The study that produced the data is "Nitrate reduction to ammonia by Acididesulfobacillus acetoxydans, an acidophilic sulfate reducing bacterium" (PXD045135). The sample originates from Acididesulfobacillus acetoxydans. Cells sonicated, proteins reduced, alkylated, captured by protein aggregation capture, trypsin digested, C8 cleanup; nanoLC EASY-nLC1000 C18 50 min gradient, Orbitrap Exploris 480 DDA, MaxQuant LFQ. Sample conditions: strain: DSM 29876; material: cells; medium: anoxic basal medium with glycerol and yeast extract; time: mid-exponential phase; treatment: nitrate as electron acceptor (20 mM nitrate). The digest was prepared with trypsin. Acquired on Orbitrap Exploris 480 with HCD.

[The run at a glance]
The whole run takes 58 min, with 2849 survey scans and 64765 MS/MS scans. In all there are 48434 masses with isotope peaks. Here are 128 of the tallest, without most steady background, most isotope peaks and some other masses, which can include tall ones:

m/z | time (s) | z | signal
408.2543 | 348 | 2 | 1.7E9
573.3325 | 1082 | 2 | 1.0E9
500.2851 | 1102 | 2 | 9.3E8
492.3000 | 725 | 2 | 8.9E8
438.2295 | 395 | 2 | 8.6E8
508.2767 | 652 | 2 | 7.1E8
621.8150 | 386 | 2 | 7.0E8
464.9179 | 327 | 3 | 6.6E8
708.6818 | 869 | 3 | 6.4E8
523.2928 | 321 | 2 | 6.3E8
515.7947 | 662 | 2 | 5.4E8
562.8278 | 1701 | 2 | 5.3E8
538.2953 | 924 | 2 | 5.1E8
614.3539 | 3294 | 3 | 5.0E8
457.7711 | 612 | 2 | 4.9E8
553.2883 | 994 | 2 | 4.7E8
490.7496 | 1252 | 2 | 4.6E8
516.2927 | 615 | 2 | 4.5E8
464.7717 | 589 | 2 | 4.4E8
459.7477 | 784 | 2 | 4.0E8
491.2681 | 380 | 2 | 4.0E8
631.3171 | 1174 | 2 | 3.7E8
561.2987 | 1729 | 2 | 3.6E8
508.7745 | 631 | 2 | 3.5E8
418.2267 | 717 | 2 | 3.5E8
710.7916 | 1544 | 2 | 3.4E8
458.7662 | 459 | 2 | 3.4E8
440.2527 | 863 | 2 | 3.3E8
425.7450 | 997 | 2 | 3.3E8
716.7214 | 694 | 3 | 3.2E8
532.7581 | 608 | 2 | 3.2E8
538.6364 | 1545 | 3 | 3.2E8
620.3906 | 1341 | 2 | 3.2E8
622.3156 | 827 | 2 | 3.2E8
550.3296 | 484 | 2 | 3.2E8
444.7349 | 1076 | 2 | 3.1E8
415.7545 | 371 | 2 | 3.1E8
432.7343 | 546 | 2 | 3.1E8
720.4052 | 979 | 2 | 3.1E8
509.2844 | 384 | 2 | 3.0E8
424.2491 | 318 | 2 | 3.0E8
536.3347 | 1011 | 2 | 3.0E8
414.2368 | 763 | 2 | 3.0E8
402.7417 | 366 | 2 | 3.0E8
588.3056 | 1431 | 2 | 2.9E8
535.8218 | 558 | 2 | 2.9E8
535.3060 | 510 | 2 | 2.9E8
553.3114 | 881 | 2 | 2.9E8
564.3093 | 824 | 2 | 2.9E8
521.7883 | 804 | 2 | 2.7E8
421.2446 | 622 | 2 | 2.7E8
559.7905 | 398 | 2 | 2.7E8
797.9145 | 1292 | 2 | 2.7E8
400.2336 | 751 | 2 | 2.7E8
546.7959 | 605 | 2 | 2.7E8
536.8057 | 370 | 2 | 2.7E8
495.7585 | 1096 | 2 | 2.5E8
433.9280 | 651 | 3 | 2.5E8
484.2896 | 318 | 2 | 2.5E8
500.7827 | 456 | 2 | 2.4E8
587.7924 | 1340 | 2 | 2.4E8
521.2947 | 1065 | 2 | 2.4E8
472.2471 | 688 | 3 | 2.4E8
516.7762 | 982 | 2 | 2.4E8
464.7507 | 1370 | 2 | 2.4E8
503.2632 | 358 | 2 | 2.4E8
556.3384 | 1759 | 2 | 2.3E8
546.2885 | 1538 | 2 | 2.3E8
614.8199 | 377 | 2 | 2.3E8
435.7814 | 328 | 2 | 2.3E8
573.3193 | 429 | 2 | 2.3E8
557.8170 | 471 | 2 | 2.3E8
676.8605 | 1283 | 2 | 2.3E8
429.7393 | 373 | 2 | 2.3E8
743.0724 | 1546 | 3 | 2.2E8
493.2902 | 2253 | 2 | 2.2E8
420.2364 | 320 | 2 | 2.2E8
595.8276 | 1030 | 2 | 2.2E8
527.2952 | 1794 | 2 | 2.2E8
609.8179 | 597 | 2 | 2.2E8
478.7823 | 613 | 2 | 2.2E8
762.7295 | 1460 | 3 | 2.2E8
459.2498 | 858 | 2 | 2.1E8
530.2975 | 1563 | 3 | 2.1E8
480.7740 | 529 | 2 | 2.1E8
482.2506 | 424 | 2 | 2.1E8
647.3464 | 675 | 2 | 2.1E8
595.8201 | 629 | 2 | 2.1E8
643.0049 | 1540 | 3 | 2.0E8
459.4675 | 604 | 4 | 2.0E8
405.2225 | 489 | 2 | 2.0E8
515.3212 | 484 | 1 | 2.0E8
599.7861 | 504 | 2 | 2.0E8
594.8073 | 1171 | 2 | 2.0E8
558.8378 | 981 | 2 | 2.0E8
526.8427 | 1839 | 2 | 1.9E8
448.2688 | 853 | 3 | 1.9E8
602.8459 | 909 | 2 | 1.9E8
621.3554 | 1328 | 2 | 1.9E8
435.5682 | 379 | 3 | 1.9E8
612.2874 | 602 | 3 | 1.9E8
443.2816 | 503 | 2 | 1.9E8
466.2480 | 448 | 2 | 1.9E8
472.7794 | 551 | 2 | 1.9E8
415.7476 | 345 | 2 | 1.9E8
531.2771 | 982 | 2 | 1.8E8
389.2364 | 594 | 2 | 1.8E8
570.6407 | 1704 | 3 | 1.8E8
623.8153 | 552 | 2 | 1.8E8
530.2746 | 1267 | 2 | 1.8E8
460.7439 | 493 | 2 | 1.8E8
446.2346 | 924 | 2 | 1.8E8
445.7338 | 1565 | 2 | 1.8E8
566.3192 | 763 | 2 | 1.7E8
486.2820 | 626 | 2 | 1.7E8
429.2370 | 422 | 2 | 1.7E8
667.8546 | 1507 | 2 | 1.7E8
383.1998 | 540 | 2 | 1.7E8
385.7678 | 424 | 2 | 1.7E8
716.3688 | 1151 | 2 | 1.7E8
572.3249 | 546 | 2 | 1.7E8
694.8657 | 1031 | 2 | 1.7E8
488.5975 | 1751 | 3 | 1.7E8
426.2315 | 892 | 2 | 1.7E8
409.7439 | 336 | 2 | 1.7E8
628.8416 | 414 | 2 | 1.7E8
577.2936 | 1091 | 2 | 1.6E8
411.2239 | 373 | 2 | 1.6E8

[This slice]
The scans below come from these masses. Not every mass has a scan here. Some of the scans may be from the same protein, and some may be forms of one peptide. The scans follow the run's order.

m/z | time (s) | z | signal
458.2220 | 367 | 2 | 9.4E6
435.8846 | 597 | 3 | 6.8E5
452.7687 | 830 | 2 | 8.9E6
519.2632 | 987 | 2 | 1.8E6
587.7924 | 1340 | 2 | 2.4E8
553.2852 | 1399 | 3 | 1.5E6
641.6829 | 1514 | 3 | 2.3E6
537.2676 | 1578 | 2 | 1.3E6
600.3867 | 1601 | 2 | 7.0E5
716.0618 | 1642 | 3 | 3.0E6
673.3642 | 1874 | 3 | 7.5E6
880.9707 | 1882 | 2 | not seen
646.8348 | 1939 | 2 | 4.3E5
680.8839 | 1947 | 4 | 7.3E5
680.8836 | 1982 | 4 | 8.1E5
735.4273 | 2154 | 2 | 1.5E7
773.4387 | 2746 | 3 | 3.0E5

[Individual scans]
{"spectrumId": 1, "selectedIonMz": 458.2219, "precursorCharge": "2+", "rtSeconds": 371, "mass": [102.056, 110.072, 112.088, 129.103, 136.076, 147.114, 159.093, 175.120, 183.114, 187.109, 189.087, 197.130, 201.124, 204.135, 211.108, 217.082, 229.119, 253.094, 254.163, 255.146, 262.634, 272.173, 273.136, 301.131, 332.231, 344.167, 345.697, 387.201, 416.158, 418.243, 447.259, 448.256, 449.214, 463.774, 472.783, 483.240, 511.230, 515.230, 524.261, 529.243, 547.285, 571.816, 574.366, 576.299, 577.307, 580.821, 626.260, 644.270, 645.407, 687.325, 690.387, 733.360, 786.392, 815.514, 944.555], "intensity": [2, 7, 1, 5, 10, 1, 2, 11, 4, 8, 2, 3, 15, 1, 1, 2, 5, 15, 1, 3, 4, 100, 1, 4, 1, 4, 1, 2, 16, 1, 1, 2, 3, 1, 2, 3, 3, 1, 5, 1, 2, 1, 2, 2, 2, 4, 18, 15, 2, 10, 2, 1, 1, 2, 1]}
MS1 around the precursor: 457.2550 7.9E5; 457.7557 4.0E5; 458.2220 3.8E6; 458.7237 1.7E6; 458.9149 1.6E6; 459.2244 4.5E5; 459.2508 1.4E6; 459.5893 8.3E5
Leading candidate: EVYHDPR
Estimated confidence: very strong
From: ABC transporter periplasmic binding domain protein (DEACI_0593, A0A8S0XV21)
Fragment ions: 102.056 is a1, 110.072 is imm H, 112.088 is imm R-NH3, 136.076 is imm Y, 175.120 is y1, 201.124 is a2, 211.108 is b2-H2O, 229.119 is b2, 253.094 is internal-HD, 254.163 is y2-H2O, 255.146 is y2-NH3, 262.634 is y4 2+, 272.173 is y2, 273.136 is internal-YH-CO, 301.131 is internal-YH, 344.167 is y5 2+, 387.201 is y3, 416.158 is internal-YHD, 449.214 is precursor-H2O 2+, 511.230 is b4-H2O, 515.230 is internal-VYHD, 524.261 is y4, 529.243 is b4, 626.260 is b5-H2O, 644.270 is b5, 687.325 is y5, 786.392 is y6
Probably mixed in: DVSEEGLAGKGGKK/3 at m/z 458.91, with 147.114 is y1, 332.231 is y3, 574.366 is y6, 645.407 is y7, 815.514 is y9, 944.555 is y10

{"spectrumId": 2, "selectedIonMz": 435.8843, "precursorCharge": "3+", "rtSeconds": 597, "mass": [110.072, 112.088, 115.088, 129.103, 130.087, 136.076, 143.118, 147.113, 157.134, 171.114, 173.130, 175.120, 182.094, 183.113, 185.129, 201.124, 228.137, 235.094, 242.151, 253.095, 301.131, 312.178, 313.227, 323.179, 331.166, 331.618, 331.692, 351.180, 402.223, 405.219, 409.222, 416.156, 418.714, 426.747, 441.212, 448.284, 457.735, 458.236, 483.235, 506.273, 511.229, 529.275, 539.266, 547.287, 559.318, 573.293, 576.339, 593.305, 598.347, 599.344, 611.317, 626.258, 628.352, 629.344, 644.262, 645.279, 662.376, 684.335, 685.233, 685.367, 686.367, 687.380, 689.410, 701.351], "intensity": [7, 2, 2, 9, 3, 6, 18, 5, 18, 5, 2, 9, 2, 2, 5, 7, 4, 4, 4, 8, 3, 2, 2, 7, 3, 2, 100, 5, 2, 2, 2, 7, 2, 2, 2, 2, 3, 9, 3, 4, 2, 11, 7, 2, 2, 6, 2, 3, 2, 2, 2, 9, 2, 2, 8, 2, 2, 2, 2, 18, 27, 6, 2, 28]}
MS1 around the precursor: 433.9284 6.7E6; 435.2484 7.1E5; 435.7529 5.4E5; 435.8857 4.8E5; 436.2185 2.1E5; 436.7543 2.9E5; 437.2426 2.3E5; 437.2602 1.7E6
Against scan 1, the neutral mass is about 390.20 Da heavier. Recurring here: that scan's y1. Shifted by that mass, divided by the ion's charge: that scan's y2 to 662.376 (y5 here), y4 2+ to 457.735 (y7 2+ here), y5 2+ to 539.266 (y8 2+ here).
Leading candidate: EVYHDPRFSR
Estimated confidence: very strong
From: ABC transporter periplasmic binding domain protein (DEACI_0593, A0A8S0XV21)
Fragment ions: 110.072 is imm H, 112.088 is imm R-NH3, 136.076 is imm Y, 175.120 is y1, 201.124 is a2, 323.179 is y5-NH3 2+, 331.692 is y5 2+, 409.222 is y3, 416.156 is internal-YHD, 457.735 is y7 2+, 511.229 is b4-H2O, 539.266 is y8 2+, 626.258 is b5-H2O, 662.376 is y5
Probably mixed in: ALGVAPGER/2 at m/z 435.25, with 185.129 is b2, 242.151 is b3, 458.236 is y4, 529.275 is y5, 685.367 is y7

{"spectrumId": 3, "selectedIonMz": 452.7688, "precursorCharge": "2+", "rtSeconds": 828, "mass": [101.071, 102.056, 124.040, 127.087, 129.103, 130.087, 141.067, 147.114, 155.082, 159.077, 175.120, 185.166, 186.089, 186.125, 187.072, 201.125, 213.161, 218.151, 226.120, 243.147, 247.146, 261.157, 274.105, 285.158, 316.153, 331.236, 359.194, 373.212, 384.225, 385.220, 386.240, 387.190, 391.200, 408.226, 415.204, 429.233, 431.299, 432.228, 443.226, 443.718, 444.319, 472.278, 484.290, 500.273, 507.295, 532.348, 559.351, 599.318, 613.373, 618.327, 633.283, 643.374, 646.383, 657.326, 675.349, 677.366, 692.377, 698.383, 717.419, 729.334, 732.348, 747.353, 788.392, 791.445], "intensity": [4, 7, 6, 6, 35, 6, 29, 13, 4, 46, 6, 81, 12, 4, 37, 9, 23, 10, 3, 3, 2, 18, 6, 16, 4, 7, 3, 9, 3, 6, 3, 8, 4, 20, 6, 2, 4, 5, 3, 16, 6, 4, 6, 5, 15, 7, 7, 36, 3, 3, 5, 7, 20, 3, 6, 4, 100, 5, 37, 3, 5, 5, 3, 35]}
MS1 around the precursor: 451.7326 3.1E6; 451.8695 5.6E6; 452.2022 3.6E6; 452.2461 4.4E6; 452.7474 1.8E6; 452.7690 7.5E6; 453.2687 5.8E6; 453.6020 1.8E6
Leading candidate: IVGQVFNK
Estimated confidence: very strong
From: ABC transporter periplasmic binding domain protein (DEACI_0593, A0A8S0XV21)
Fragment ions: 101.071 is imm Q, 129.103 is y1-H2O, 130.087 is y1-NH3, 147.114 is y1, 185.166 is a2, 213.161 is b2, 243.147 is y2-H2O, 261.157 is y2, 285.158 is internal-VGQ, 384.225 is internal-VGQV, 391.200 is y3-NH3, 408.226 is y3, 432.228 is internal-GQVF, 507.295 is y4, 618.327 is y5-NH3, 675.349 is y6-NH3, 692.377 is y6, 791.445 is y7
Probably mixed in: RIDVDVQTGKVK/3 at m/z 453.27, with 385.220 is b3, 431.299 is y4, 484.290 is b4, 532.348 is y5, 599.318 is b5, 698.383 is b6

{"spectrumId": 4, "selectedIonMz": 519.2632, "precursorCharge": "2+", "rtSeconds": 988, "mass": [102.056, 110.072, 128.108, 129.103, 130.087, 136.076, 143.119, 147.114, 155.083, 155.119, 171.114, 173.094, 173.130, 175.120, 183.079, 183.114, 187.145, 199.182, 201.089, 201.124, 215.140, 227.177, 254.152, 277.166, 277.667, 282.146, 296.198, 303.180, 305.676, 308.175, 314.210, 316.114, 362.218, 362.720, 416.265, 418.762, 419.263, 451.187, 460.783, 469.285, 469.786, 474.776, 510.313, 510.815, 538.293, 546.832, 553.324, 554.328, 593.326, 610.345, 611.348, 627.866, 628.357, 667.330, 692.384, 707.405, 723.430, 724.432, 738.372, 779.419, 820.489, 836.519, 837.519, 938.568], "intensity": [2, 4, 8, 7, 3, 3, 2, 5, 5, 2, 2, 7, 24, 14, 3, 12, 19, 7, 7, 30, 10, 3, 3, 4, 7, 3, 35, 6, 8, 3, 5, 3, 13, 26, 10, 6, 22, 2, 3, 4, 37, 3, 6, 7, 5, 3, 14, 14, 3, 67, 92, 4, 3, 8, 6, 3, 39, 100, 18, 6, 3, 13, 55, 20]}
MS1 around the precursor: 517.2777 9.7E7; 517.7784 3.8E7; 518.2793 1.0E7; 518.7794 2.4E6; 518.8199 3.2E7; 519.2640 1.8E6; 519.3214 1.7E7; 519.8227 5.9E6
Leading candidate: EAVAEDYIK
Estimated confidence: strong
From: ABC transporter periplasmic binding domain protein (DEACI_0593, A0A8S0XV21)
Fragment ions: 102.056 is a1, 129.103 is y1-H2O, 130.087 is y1-NH3, 136.076 is imm Y, 147.114 is y1, 173.094 is a2, 183.079 is b2-H2O, 201.089 is b2, 282.146 is b3-H2O, 538.293 is y4, 667.330 is y5, 738.372 is y6
Probably mixed in: VTILGHLQR/2 at m/z 518.82, with 175.120 is y1, 201.124 is b2, 303.180 is y2, 314.210 is b3, 416.265 is y3, 553.324 is y4, 610.345 is y5, 723.430 is y6, 836.519 is y7

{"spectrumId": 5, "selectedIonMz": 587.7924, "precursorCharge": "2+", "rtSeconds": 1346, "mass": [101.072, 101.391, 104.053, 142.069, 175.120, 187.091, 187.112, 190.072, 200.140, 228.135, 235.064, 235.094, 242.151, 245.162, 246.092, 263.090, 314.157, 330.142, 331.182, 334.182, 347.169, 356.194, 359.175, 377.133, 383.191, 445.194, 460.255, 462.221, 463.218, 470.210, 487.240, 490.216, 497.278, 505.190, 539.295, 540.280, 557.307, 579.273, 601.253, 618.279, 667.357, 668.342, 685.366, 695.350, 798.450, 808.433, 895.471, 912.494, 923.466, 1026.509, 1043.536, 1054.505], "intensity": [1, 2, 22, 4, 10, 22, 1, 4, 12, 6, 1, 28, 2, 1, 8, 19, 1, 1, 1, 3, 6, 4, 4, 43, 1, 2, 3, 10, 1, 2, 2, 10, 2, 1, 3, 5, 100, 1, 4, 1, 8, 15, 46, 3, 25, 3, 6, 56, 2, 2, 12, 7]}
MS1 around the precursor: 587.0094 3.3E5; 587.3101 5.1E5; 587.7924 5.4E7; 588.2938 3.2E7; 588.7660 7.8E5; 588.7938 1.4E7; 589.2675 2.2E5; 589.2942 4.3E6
Leading candidate: not identified

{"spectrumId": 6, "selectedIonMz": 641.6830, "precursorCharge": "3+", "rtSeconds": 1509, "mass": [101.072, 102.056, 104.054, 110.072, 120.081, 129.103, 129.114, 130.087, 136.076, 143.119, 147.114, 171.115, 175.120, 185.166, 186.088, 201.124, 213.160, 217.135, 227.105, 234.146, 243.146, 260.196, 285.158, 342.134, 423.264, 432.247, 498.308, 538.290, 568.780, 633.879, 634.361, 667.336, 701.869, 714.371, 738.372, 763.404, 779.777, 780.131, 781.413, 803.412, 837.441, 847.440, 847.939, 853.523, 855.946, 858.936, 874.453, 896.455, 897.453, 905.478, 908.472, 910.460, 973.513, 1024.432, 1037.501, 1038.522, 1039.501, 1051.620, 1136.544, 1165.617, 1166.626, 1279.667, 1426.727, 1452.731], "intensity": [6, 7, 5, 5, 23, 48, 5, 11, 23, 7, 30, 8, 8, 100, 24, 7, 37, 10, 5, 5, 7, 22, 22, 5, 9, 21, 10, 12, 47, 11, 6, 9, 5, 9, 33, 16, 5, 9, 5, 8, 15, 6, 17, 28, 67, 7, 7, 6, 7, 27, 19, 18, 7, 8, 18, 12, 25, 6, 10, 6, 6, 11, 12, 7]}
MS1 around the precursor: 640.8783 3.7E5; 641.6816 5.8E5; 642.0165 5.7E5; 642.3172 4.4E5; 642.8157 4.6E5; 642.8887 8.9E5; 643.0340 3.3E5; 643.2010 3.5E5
Relative to scan 4, the neutral mass is about 885.52 Da heavier. Shared peaks include that scan's y1, y4, y5 and y6.
Leading candidate: IVGQVFNKEAVAEDYIK
Estimated confidence: very strong
From: ABC transporter periplasmic binding domain protein (DEACI_0593, A0A8S0XV21)
Fragment ions: 101.072 is imm Q, 102.056 is imm E, 120.081 is imm F, 129.103 is y1-H2O, 130.087 is y1-NH3, 136.076 is imm Y, 143.119 is internal-AV-CO, 147.114 is y1, 171.115 is internal-AV, 185.166 is a2, 186.088 is internal-GQ, 213.160 is b2, 243.146 is internal-NK, 260.196 is y2, 285.158 is internal-VGQ, 423.264 is y3, 538.290 is y4, 667.336 is y5, 738.372 is y6, 763.404 is y13 2+, 837.441 is y7, 847.440 is y15-NH3 2+, 855.946 is y15 2+, 905.478 is y16 2+, 908.472 is y8, 1165.617 is y10, 1166.626 is y10 M+1, 1279.667 is y11, 1426.727 is y12

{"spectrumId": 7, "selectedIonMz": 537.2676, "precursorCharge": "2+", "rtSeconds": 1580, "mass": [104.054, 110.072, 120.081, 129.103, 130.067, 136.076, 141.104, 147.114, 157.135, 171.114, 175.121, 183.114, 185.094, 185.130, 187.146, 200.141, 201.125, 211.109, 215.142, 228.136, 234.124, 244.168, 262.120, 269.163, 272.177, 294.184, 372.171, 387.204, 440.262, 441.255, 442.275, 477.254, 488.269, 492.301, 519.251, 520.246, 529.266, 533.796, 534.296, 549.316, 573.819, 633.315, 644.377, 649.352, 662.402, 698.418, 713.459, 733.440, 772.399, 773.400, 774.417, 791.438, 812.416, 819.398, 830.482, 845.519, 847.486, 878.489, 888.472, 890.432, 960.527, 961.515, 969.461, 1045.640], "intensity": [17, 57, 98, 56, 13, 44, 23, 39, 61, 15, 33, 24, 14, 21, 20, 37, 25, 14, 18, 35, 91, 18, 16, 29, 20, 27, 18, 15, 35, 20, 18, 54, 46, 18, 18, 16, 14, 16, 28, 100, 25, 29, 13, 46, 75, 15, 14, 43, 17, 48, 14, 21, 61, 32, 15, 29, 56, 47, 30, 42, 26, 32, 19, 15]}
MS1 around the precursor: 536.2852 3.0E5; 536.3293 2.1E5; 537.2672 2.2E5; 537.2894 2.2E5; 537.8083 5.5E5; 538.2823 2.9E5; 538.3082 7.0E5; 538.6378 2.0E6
Leading candidate: NFYAHFFK
Estimated confidence: very strong
From: ABC transporter periplasmic binding domain protein (DEACI_0593, A0A8S0XV21)
Fragment ions: 110.072 is imm H, 120.081 is imm F, 129.103 is y1-H2O, 136.076 is imm Y, 147.114 is y1, 234.124 is a2, 262.120 is b2, 294.184 is y2, 372.171 is internal-YAH, 441.255 is y3, 649.352 is y5, 812.416 is y6
Probably mixed in: LNNALGGFIR/2 at m/z 537.81, with 175.121 is y1, 228.136 is b2, 549.316 is y5, 662.402 is y6, 733.440 is y7, 847.486 is y8

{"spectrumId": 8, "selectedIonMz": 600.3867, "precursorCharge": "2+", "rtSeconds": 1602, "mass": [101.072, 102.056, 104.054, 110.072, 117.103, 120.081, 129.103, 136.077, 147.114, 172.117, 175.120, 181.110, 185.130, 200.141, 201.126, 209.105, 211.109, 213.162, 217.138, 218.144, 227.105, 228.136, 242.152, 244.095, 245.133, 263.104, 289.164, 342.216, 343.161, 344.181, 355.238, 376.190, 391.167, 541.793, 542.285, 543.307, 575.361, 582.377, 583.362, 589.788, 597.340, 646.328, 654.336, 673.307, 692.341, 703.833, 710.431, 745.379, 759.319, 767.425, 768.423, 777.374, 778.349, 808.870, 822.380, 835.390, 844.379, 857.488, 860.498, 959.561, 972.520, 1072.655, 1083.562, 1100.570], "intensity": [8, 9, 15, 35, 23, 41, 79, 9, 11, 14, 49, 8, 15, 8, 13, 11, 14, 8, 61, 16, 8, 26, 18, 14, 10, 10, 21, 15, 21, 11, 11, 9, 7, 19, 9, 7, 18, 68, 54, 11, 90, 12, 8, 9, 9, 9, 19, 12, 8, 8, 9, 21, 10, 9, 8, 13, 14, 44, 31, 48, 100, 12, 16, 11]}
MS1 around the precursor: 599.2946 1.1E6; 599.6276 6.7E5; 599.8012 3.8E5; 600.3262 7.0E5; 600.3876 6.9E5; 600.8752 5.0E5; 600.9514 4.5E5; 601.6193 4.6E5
Leading candidate: KIVNGLPLFAK
Estimated confidence: weak
From: ABC transporter periplasmic binding domain protein (DEACI_0593, A0A8S0XV21), if the peptide is right
Fragment ions: 120.081 is imm F, 129.103 is y1-H2O, 147.114 is y1, 200.141 is y2-H2O, 201.126 is y2-NH3, 575.361 is y5

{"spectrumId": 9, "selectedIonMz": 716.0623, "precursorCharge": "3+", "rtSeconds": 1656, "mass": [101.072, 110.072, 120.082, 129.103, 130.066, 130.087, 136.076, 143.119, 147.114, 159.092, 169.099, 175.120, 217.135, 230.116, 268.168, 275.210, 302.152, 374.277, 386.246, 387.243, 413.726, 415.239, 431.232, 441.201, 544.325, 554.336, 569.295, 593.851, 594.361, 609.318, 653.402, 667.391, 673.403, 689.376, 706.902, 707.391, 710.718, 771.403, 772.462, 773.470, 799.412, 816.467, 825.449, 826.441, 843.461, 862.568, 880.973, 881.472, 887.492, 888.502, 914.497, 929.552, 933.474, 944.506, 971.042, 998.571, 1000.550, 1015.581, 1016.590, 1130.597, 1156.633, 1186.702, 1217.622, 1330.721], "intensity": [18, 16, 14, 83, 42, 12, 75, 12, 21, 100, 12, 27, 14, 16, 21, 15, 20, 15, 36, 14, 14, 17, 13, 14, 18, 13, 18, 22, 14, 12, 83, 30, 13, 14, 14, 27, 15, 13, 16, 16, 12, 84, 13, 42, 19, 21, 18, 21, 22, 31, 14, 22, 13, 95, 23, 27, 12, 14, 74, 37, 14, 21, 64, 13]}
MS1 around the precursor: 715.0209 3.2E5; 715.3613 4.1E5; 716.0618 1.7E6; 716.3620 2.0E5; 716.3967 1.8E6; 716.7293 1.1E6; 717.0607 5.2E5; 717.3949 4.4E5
Leading candidate: KSGIPAVYLSWTQPEDVKK
Estimated confidence: very strong
From: ABC transporter periplasmic binding domain protein (DEACI_0593, A0A8S0XV21)
Fragment ions: 101.072 is imm Q, 129.103 is y1-H2O, 130.087 is y1-NH3, 136.076 is imm Y, 147.114 is y1, 159.092 is imm W, 169.099 is internal-PA, 230.116 is internal-TQ, 268.168 is internal-GIP, 275.210 is y2, 374.277 is y3, 386.246 is b4, 413.726 is y7-NH3 2+, 431.232 is internal-PAVY, 441.201 is internal-PEDV, 554.336 is b6, 569.295 is internal-PEDVK, 609.318 is y10 2+, 653.402 is b7, 707.391 is b13-H2O 2+, 816.467 is b8, 825.449 is y7-H2O, 826.441 is y7-NH3, 843.461 is y7, 880.973 is y15 2+, 881.472 is y15 2+ M+1, 929.552 is b9, 944.506 is y8, 998.571 is b10-H2O, 1000.550 is b18 2+, 1016.590 is b10, 1130.597 is y9, 1217.622 is y10, 1330.721 is y11

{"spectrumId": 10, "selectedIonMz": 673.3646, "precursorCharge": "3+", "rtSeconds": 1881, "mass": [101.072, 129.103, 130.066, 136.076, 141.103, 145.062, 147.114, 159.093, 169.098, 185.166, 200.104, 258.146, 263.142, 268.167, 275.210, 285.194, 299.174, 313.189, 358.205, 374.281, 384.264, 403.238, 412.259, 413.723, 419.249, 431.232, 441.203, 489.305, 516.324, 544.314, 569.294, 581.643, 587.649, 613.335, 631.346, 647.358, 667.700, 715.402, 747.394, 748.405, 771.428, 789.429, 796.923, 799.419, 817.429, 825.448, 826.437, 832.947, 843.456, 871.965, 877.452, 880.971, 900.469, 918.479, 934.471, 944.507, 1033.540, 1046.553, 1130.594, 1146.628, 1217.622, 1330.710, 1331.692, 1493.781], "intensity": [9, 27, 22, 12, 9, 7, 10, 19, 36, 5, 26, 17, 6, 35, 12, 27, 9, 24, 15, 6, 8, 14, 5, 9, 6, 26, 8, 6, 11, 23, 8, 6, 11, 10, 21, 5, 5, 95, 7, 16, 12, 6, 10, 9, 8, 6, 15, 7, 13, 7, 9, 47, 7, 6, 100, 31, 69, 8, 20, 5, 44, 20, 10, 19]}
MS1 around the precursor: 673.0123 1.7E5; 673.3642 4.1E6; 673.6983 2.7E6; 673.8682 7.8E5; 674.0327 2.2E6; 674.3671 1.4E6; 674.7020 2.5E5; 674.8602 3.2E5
Compared with scan 9, this peptide measures about 128.09 Da lighter. Shared peaks include scan 9's y2, y3, y7, y8, y9, y10, y11 and y15 2+. Shifted by that mass: scan 9's b4 to 258.146 (b3 here).
Leading candidate: SGIPAVYLSWTQPEDVKK
Estimated confidence: very strong
From: ABC transporter periplasmic binding domain protein (DEACI_0593, A0A8S0XV21)
Fragment ions: 101.072 is imm Q, 129.103 is y1-H2O, 136.076 is imm Y, 145.062 is b2, 147.114 is y1, 159.093 is imm W, 258.146 is b3, 268.167 is internal-GIP, 275.210 is y2, 358.205 is y6 2+, 374.281 is y3, 413.723 is y7-NH3 2+, 431.232 is internal-PAVY, 441.203 is internal-PEDV, 489.305 is y4, 544.314 is internal-PAVYL, 569.294 is internal-PEDVK, 587.649 is y15 3+, 631.346 is internal-PAVYLS, 715.402 is y6, 747.394 is y12 2+, 796.923 is y13 2+, 825.448 is y7-H2O, 826.437 is y7-NH3, 843.456 is y7, 871.965 is y15-H2O 2+, 880.971 is y15 2+, 944.507 is y8, 1130.594 is y9, 1217.622 is y10, 1330.710 is y11, 1493.781 is y12

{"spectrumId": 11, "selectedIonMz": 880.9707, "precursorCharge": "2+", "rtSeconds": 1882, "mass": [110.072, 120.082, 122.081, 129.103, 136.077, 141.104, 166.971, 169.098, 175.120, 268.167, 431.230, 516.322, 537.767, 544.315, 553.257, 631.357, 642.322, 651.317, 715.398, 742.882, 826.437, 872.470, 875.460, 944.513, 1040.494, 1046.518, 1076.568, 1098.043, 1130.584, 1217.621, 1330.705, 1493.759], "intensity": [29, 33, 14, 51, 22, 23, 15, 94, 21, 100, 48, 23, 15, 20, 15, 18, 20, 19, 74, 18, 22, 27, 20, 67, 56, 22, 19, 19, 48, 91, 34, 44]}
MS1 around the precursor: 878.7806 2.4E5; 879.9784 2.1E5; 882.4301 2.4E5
Compared with scan 10, the neutral mass is about 257.15 Da lighter. The peaks in common include scan 10's y6, y8, y9, y10, y11 and y12.
Leading candidate: PAVYLSWTQPEDVKK
Estimated confidence: very strong
From: ABC transporter periplasmic binding domain protein (DEACI_0593, A0A8S0XV21)
Fragment ions: 129.103 is y1-H2O, 136.077 is imm Y, 141.104 is a2, 169.098 is b2, 268.167 is b3, 431.230 is b4, 516.322 is a5, 544.315 is b5, 631.357 is b6, 715.398 is y6, 826.437 is y7-NH3, 944.513 is y8, 1046.518 is b9, 1130.584 is y9, 1217.621 is y10, 1330.705 is y11, 1493.759 is y12

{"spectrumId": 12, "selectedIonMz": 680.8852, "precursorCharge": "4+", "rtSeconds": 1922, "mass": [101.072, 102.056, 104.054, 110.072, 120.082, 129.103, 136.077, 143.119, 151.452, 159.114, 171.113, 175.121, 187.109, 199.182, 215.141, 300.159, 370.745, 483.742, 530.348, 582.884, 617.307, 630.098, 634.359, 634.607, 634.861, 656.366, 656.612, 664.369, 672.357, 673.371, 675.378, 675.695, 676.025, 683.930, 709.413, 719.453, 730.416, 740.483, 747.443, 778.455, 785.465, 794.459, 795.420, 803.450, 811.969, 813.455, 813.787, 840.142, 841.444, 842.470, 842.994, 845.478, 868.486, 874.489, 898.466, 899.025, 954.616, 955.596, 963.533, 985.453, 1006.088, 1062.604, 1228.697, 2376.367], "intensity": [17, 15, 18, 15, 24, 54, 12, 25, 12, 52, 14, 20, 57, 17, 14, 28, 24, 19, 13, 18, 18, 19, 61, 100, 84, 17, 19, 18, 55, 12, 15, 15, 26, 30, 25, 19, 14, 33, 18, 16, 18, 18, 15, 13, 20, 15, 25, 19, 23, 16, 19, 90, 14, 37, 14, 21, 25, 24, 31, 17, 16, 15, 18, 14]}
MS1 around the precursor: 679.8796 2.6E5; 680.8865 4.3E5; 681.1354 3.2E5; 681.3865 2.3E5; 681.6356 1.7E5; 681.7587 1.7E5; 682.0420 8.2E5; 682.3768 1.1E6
Leading candidate: VSPSAMHTIIDMAGQKVTLPLKINR
Estimated confidence: strong
From: ABC transporter periplasmic binding domain protein (DEACI_0593, A0A8S0XV21)
Fragment ions: 101.072 is imm Q, 104.054 is imm M, 110.072 is imm H, 159.114 is a2, 175.121 is y1, 187.109 is b2, 370.745 is y6 2+, 530.348 is y4, 582.884 is y10-NH3 2+, 634.359 is y23 4+, 634.607 is y23 4+ M+1, 634.861 is y23 4+ M+2, 683.930 is y12 2+, 719.453 is y13 2+, 740.483 is y6, 842.470 is y15 2+, 845.478 is y23 3+, 874.489 is y24 3+, 899.025 is y16 2+, 954.616 is y8, 1006.088 is y18 2+

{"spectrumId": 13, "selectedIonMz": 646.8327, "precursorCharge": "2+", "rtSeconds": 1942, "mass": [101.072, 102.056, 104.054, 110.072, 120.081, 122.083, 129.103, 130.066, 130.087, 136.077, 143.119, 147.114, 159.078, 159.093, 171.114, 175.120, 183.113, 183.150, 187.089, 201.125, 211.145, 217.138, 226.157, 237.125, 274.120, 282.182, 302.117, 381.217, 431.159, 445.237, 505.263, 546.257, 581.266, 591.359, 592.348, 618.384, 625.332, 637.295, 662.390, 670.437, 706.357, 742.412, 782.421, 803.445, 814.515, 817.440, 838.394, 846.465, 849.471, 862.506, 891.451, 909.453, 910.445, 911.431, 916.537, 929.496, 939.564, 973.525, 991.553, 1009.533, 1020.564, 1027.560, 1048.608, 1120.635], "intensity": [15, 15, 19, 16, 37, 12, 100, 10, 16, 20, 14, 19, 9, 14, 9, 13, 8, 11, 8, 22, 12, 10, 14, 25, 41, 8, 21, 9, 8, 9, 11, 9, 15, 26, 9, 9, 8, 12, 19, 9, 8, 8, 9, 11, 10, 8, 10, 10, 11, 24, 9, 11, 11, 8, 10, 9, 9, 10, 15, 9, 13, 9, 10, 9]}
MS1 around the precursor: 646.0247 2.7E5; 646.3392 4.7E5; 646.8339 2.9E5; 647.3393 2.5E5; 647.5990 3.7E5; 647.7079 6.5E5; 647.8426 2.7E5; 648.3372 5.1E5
Leading candidate: DWESIAPLYAK
Estimated confidence: very strong
From: Na+/Pi-cotransporter protein (DEACI_0312, A0A8S0Y1N0)
Fragment ions: 102.056 is imm E, 129.103 is y1-H2O, 130.087 is y1-NH3, 136.077 is imm Y, 147.114 is y1, 159.093 is imm W, 201.125 is y2-NH3, 274.120 is a2, 282.182 is internal-IAP, 302.117 is b2, 381.217 is y3, 431.159 is b3, 591.359 is y5, 662.390 is y6, 862.506 is y8, 991.553 is y9

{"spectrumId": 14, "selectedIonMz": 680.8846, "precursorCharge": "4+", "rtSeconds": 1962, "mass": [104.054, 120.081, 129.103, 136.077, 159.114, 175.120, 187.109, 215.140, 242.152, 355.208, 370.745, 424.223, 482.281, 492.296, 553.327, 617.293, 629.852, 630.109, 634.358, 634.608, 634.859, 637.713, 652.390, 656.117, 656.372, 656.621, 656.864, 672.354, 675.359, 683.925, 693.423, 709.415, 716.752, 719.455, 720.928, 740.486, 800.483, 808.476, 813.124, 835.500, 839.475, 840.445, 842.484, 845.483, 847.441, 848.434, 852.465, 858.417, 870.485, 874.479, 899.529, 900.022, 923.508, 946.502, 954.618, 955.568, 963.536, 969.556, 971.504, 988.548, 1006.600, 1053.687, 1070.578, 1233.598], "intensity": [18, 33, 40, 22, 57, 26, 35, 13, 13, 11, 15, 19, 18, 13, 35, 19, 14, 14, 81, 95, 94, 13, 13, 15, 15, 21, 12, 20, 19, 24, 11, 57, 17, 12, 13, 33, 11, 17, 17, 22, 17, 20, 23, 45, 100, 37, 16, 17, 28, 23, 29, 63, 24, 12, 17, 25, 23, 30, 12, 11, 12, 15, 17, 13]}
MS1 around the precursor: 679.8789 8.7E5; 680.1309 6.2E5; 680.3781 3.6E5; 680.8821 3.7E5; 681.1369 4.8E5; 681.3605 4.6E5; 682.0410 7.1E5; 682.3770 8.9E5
The same precursor as scan 12. Recurring here: scan 12's y6 2+, y8, y12 2+, y13 2+, y15 2+, y23 3+, y23 4+ and y24 3+.
Leading candidate: VSPSAMHTIIDMAGQKVTLPLKINR
Estimated confidence: very strong
From: ABC transporter periplasmic binding domain protein (DEACI_0593, A0A8S0XV21)
Fragment ions: 104.054 is imm M, 159.114 is a2, 175.120 is y1, 187.109 is b2, 370.745 is y6 2+, 424.223 is b5-H2O, 634.358 is y23 4+, 634.608 is y23 4+ M+1, 634.859 is y23 4+ M+2, 656.117 is y24 4+, 656.372 is y24 4+ M+1, 656.621 is y24 4+ M+2, 683.925 is y12 2+, 716.752 is y19 3+, 719.455 is y13 2+, 740.486 is y6, 813.124 is y22 3+, 842.484 is y15 2+, 845.483 is y23 3+, 874.479 is y24 3+, 954.618 is y8, 955.568 is y17 2+, 1053.687 is y9
Probably mixed in: FMGHGVQTLFDVGVAGLHR/3 at m/z 681.02, with 553.327 is y5, 652.390 is y6, 709.415 is y7, 923.508 is y9, 1070.578 is y10

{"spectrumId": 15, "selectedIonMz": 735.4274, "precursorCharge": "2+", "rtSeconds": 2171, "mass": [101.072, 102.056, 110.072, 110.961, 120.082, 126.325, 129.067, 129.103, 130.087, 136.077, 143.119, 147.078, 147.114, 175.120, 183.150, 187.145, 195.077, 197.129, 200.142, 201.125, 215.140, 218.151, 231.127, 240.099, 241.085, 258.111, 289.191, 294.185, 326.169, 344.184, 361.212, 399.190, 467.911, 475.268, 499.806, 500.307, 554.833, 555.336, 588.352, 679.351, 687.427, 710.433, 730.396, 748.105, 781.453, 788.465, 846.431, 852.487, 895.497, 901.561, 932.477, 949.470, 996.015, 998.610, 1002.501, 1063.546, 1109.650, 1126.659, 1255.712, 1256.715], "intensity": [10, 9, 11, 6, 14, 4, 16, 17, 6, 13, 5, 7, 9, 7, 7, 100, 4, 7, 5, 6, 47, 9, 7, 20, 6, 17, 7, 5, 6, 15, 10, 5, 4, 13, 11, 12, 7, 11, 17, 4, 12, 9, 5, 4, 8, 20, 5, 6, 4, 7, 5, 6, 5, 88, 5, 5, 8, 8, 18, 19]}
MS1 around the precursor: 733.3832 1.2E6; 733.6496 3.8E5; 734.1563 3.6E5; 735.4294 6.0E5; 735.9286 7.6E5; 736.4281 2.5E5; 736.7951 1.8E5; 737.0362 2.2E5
Leading candidate: TIEQPLTVLWAAK
Estimated confidence: very strong
From: ABC transporter periplasmic binding domain protein (DEACI_0593, A0A8S0XV21)
Fragment ions: 101.072 is imm Q, 102.056 is imm E, 129.103 is y1-H2O, 130.087 is y1-NH3, 147.114 is y1, 187.145 is a2, 197.129 is b2-H2O, 200.142 is y2-H2O, 201.125 is y2-NH3, 215.140 is b2, 218.151 is y2, 240.099 is internal-EQ-H2O, 258.111 is internal-EQ, 289.191 is y3, 326.169 is b3-H2O, 344.184 is b3, 475.268 is y4, 499.806 is y9 2+, 500.307 is y9 2+ M+1, 554.833 is y10-H2O 2+, 588.352 is y5, 687.427 is y6, 788.465 is y7, 901.561 is y8, 998.610 is y9, 1109.650 is y10-NH3, 1126.659 is y10, 1255.712 is y11, 1256.715 is y11 M+1

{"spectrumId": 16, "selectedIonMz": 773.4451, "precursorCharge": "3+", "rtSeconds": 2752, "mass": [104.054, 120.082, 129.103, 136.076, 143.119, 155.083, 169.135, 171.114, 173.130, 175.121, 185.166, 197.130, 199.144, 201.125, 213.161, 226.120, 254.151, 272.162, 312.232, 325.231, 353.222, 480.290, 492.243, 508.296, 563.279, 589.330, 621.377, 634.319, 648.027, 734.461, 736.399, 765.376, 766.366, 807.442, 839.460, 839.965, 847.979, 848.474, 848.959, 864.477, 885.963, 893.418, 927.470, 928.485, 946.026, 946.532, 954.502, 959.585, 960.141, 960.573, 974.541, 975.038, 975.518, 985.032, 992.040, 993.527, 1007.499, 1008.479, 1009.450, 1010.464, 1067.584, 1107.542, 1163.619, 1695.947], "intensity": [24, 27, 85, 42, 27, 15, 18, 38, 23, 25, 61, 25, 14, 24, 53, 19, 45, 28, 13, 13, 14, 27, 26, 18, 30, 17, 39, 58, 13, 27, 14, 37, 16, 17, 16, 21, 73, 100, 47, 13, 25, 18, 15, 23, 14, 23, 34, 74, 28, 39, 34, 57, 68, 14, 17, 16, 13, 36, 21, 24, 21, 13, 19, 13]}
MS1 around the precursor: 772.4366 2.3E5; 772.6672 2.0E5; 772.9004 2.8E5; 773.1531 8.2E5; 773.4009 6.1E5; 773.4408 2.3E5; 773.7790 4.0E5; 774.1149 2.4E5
Leading candidate: VATVGPVPVLNGFIFAFGEQKK
Estimated confidence: strong
From: ABC transporter periplasmic binding domain protein (DEACI_0593, A0A8S0XV21)
Fragment ions: 120.082 is imm F, 129.103 is y1-H2O, 143.119 is a2, 171.114 is b2, 254.151 is b3-H2O, 272.162 is b3, 353.222 is b4-H2O, 589.330 is y5, 736.399 is y6, 807.442 is y7, 839.460 is y15-NH3 2+, 839.965 is y15-NH3 2+ M+1, 847.979 is y15 2+, 848.474 is y15 2+ M+1, 946.026 is y17 2+, 946.532 is y17 2+ M+1, 954.502 is y8, 974.541 is y18 2+, 975.038 is y18 2+ M+1, 1067.584 is y9

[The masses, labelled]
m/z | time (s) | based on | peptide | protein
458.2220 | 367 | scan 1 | EVYHDPR | ABC transporter periplasmic binding domain protein (A0A8S0XV21)
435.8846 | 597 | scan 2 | EVYHDPRFSR | ABC transporter periplasmic binding domain protein (A0A8S0XV21)
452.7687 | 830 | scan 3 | IVGQVFNK | ABC transporter periplasmic binding domain protein (A0A8S0XV21)
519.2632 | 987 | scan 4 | EAVAEDYIK | ABC transporter periplasmic binding domain protein (A0A8S0XV21)
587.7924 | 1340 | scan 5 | unassigned | -
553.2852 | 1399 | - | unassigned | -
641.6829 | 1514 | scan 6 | IVGQVFNKEAVAEDYIK | ABC transporter periplasmic binding domain protein (A0A8S0XV21)
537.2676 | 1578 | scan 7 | NFYAHFFK | ABC transporter periplasmic binding domain protein (A0A8S0XV21)
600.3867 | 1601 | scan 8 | KIVNGLPLFAK (uncertain) | ABC transporter periplasmic binding domain protein (A0A8S0XV21), if the peptide is right
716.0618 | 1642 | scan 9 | KSGIPAVYLSWTQPEDVKK | ABC transporter periplasmic binding domain protein (A0A8S0XV21)
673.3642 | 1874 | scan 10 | SGIPAVYLSWTQPEDVKK | ABC transporter periplasmic binding domain protein (A0A8S0XV21)
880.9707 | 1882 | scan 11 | PAVYLSWTQPEDVKK | ABC transporter periplasmic binding domain protein (A0A8S0XV21)
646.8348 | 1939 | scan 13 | DWESIAPLYAK | Na+/Pi-cotransporter protein (A0A8S0Y1N0)
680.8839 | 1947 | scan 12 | VSPSAMHTIIDMAGQKVTLPLKINR | ABC transporter periplasmic binding domain protein (A0A8S0XV21)
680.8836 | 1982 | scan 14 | VSPSAMHTIIDMAGQKVTLPLKINR | ABC transporter periplasmic binding domain protein (A0A8S0XV21)
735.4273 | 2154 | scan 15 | TIEQPLTVLWAAK | ABC transporter periplasmic binding domain protein (A0A8S0XV21)
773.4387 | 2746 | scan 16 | VATVGPVPVLNGFIFAFGEQKK | ABC transporter periplasmic binding domain protein (A0A8S0XV21)

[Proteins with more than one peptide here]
- Scans 1, 2, 3, 4, 6, 7, 9, 10, 11, 12, 14, 15 and 16: 12 peptides of ABC transporter periplasmic binding domain protein (DEACI_0593, A0A8S0XV21). These scans cover residues 33-79, 142-160, 164-180, 266-275, 298-310 and 328-335 of its 352 residues. Scan 8 may belong here too.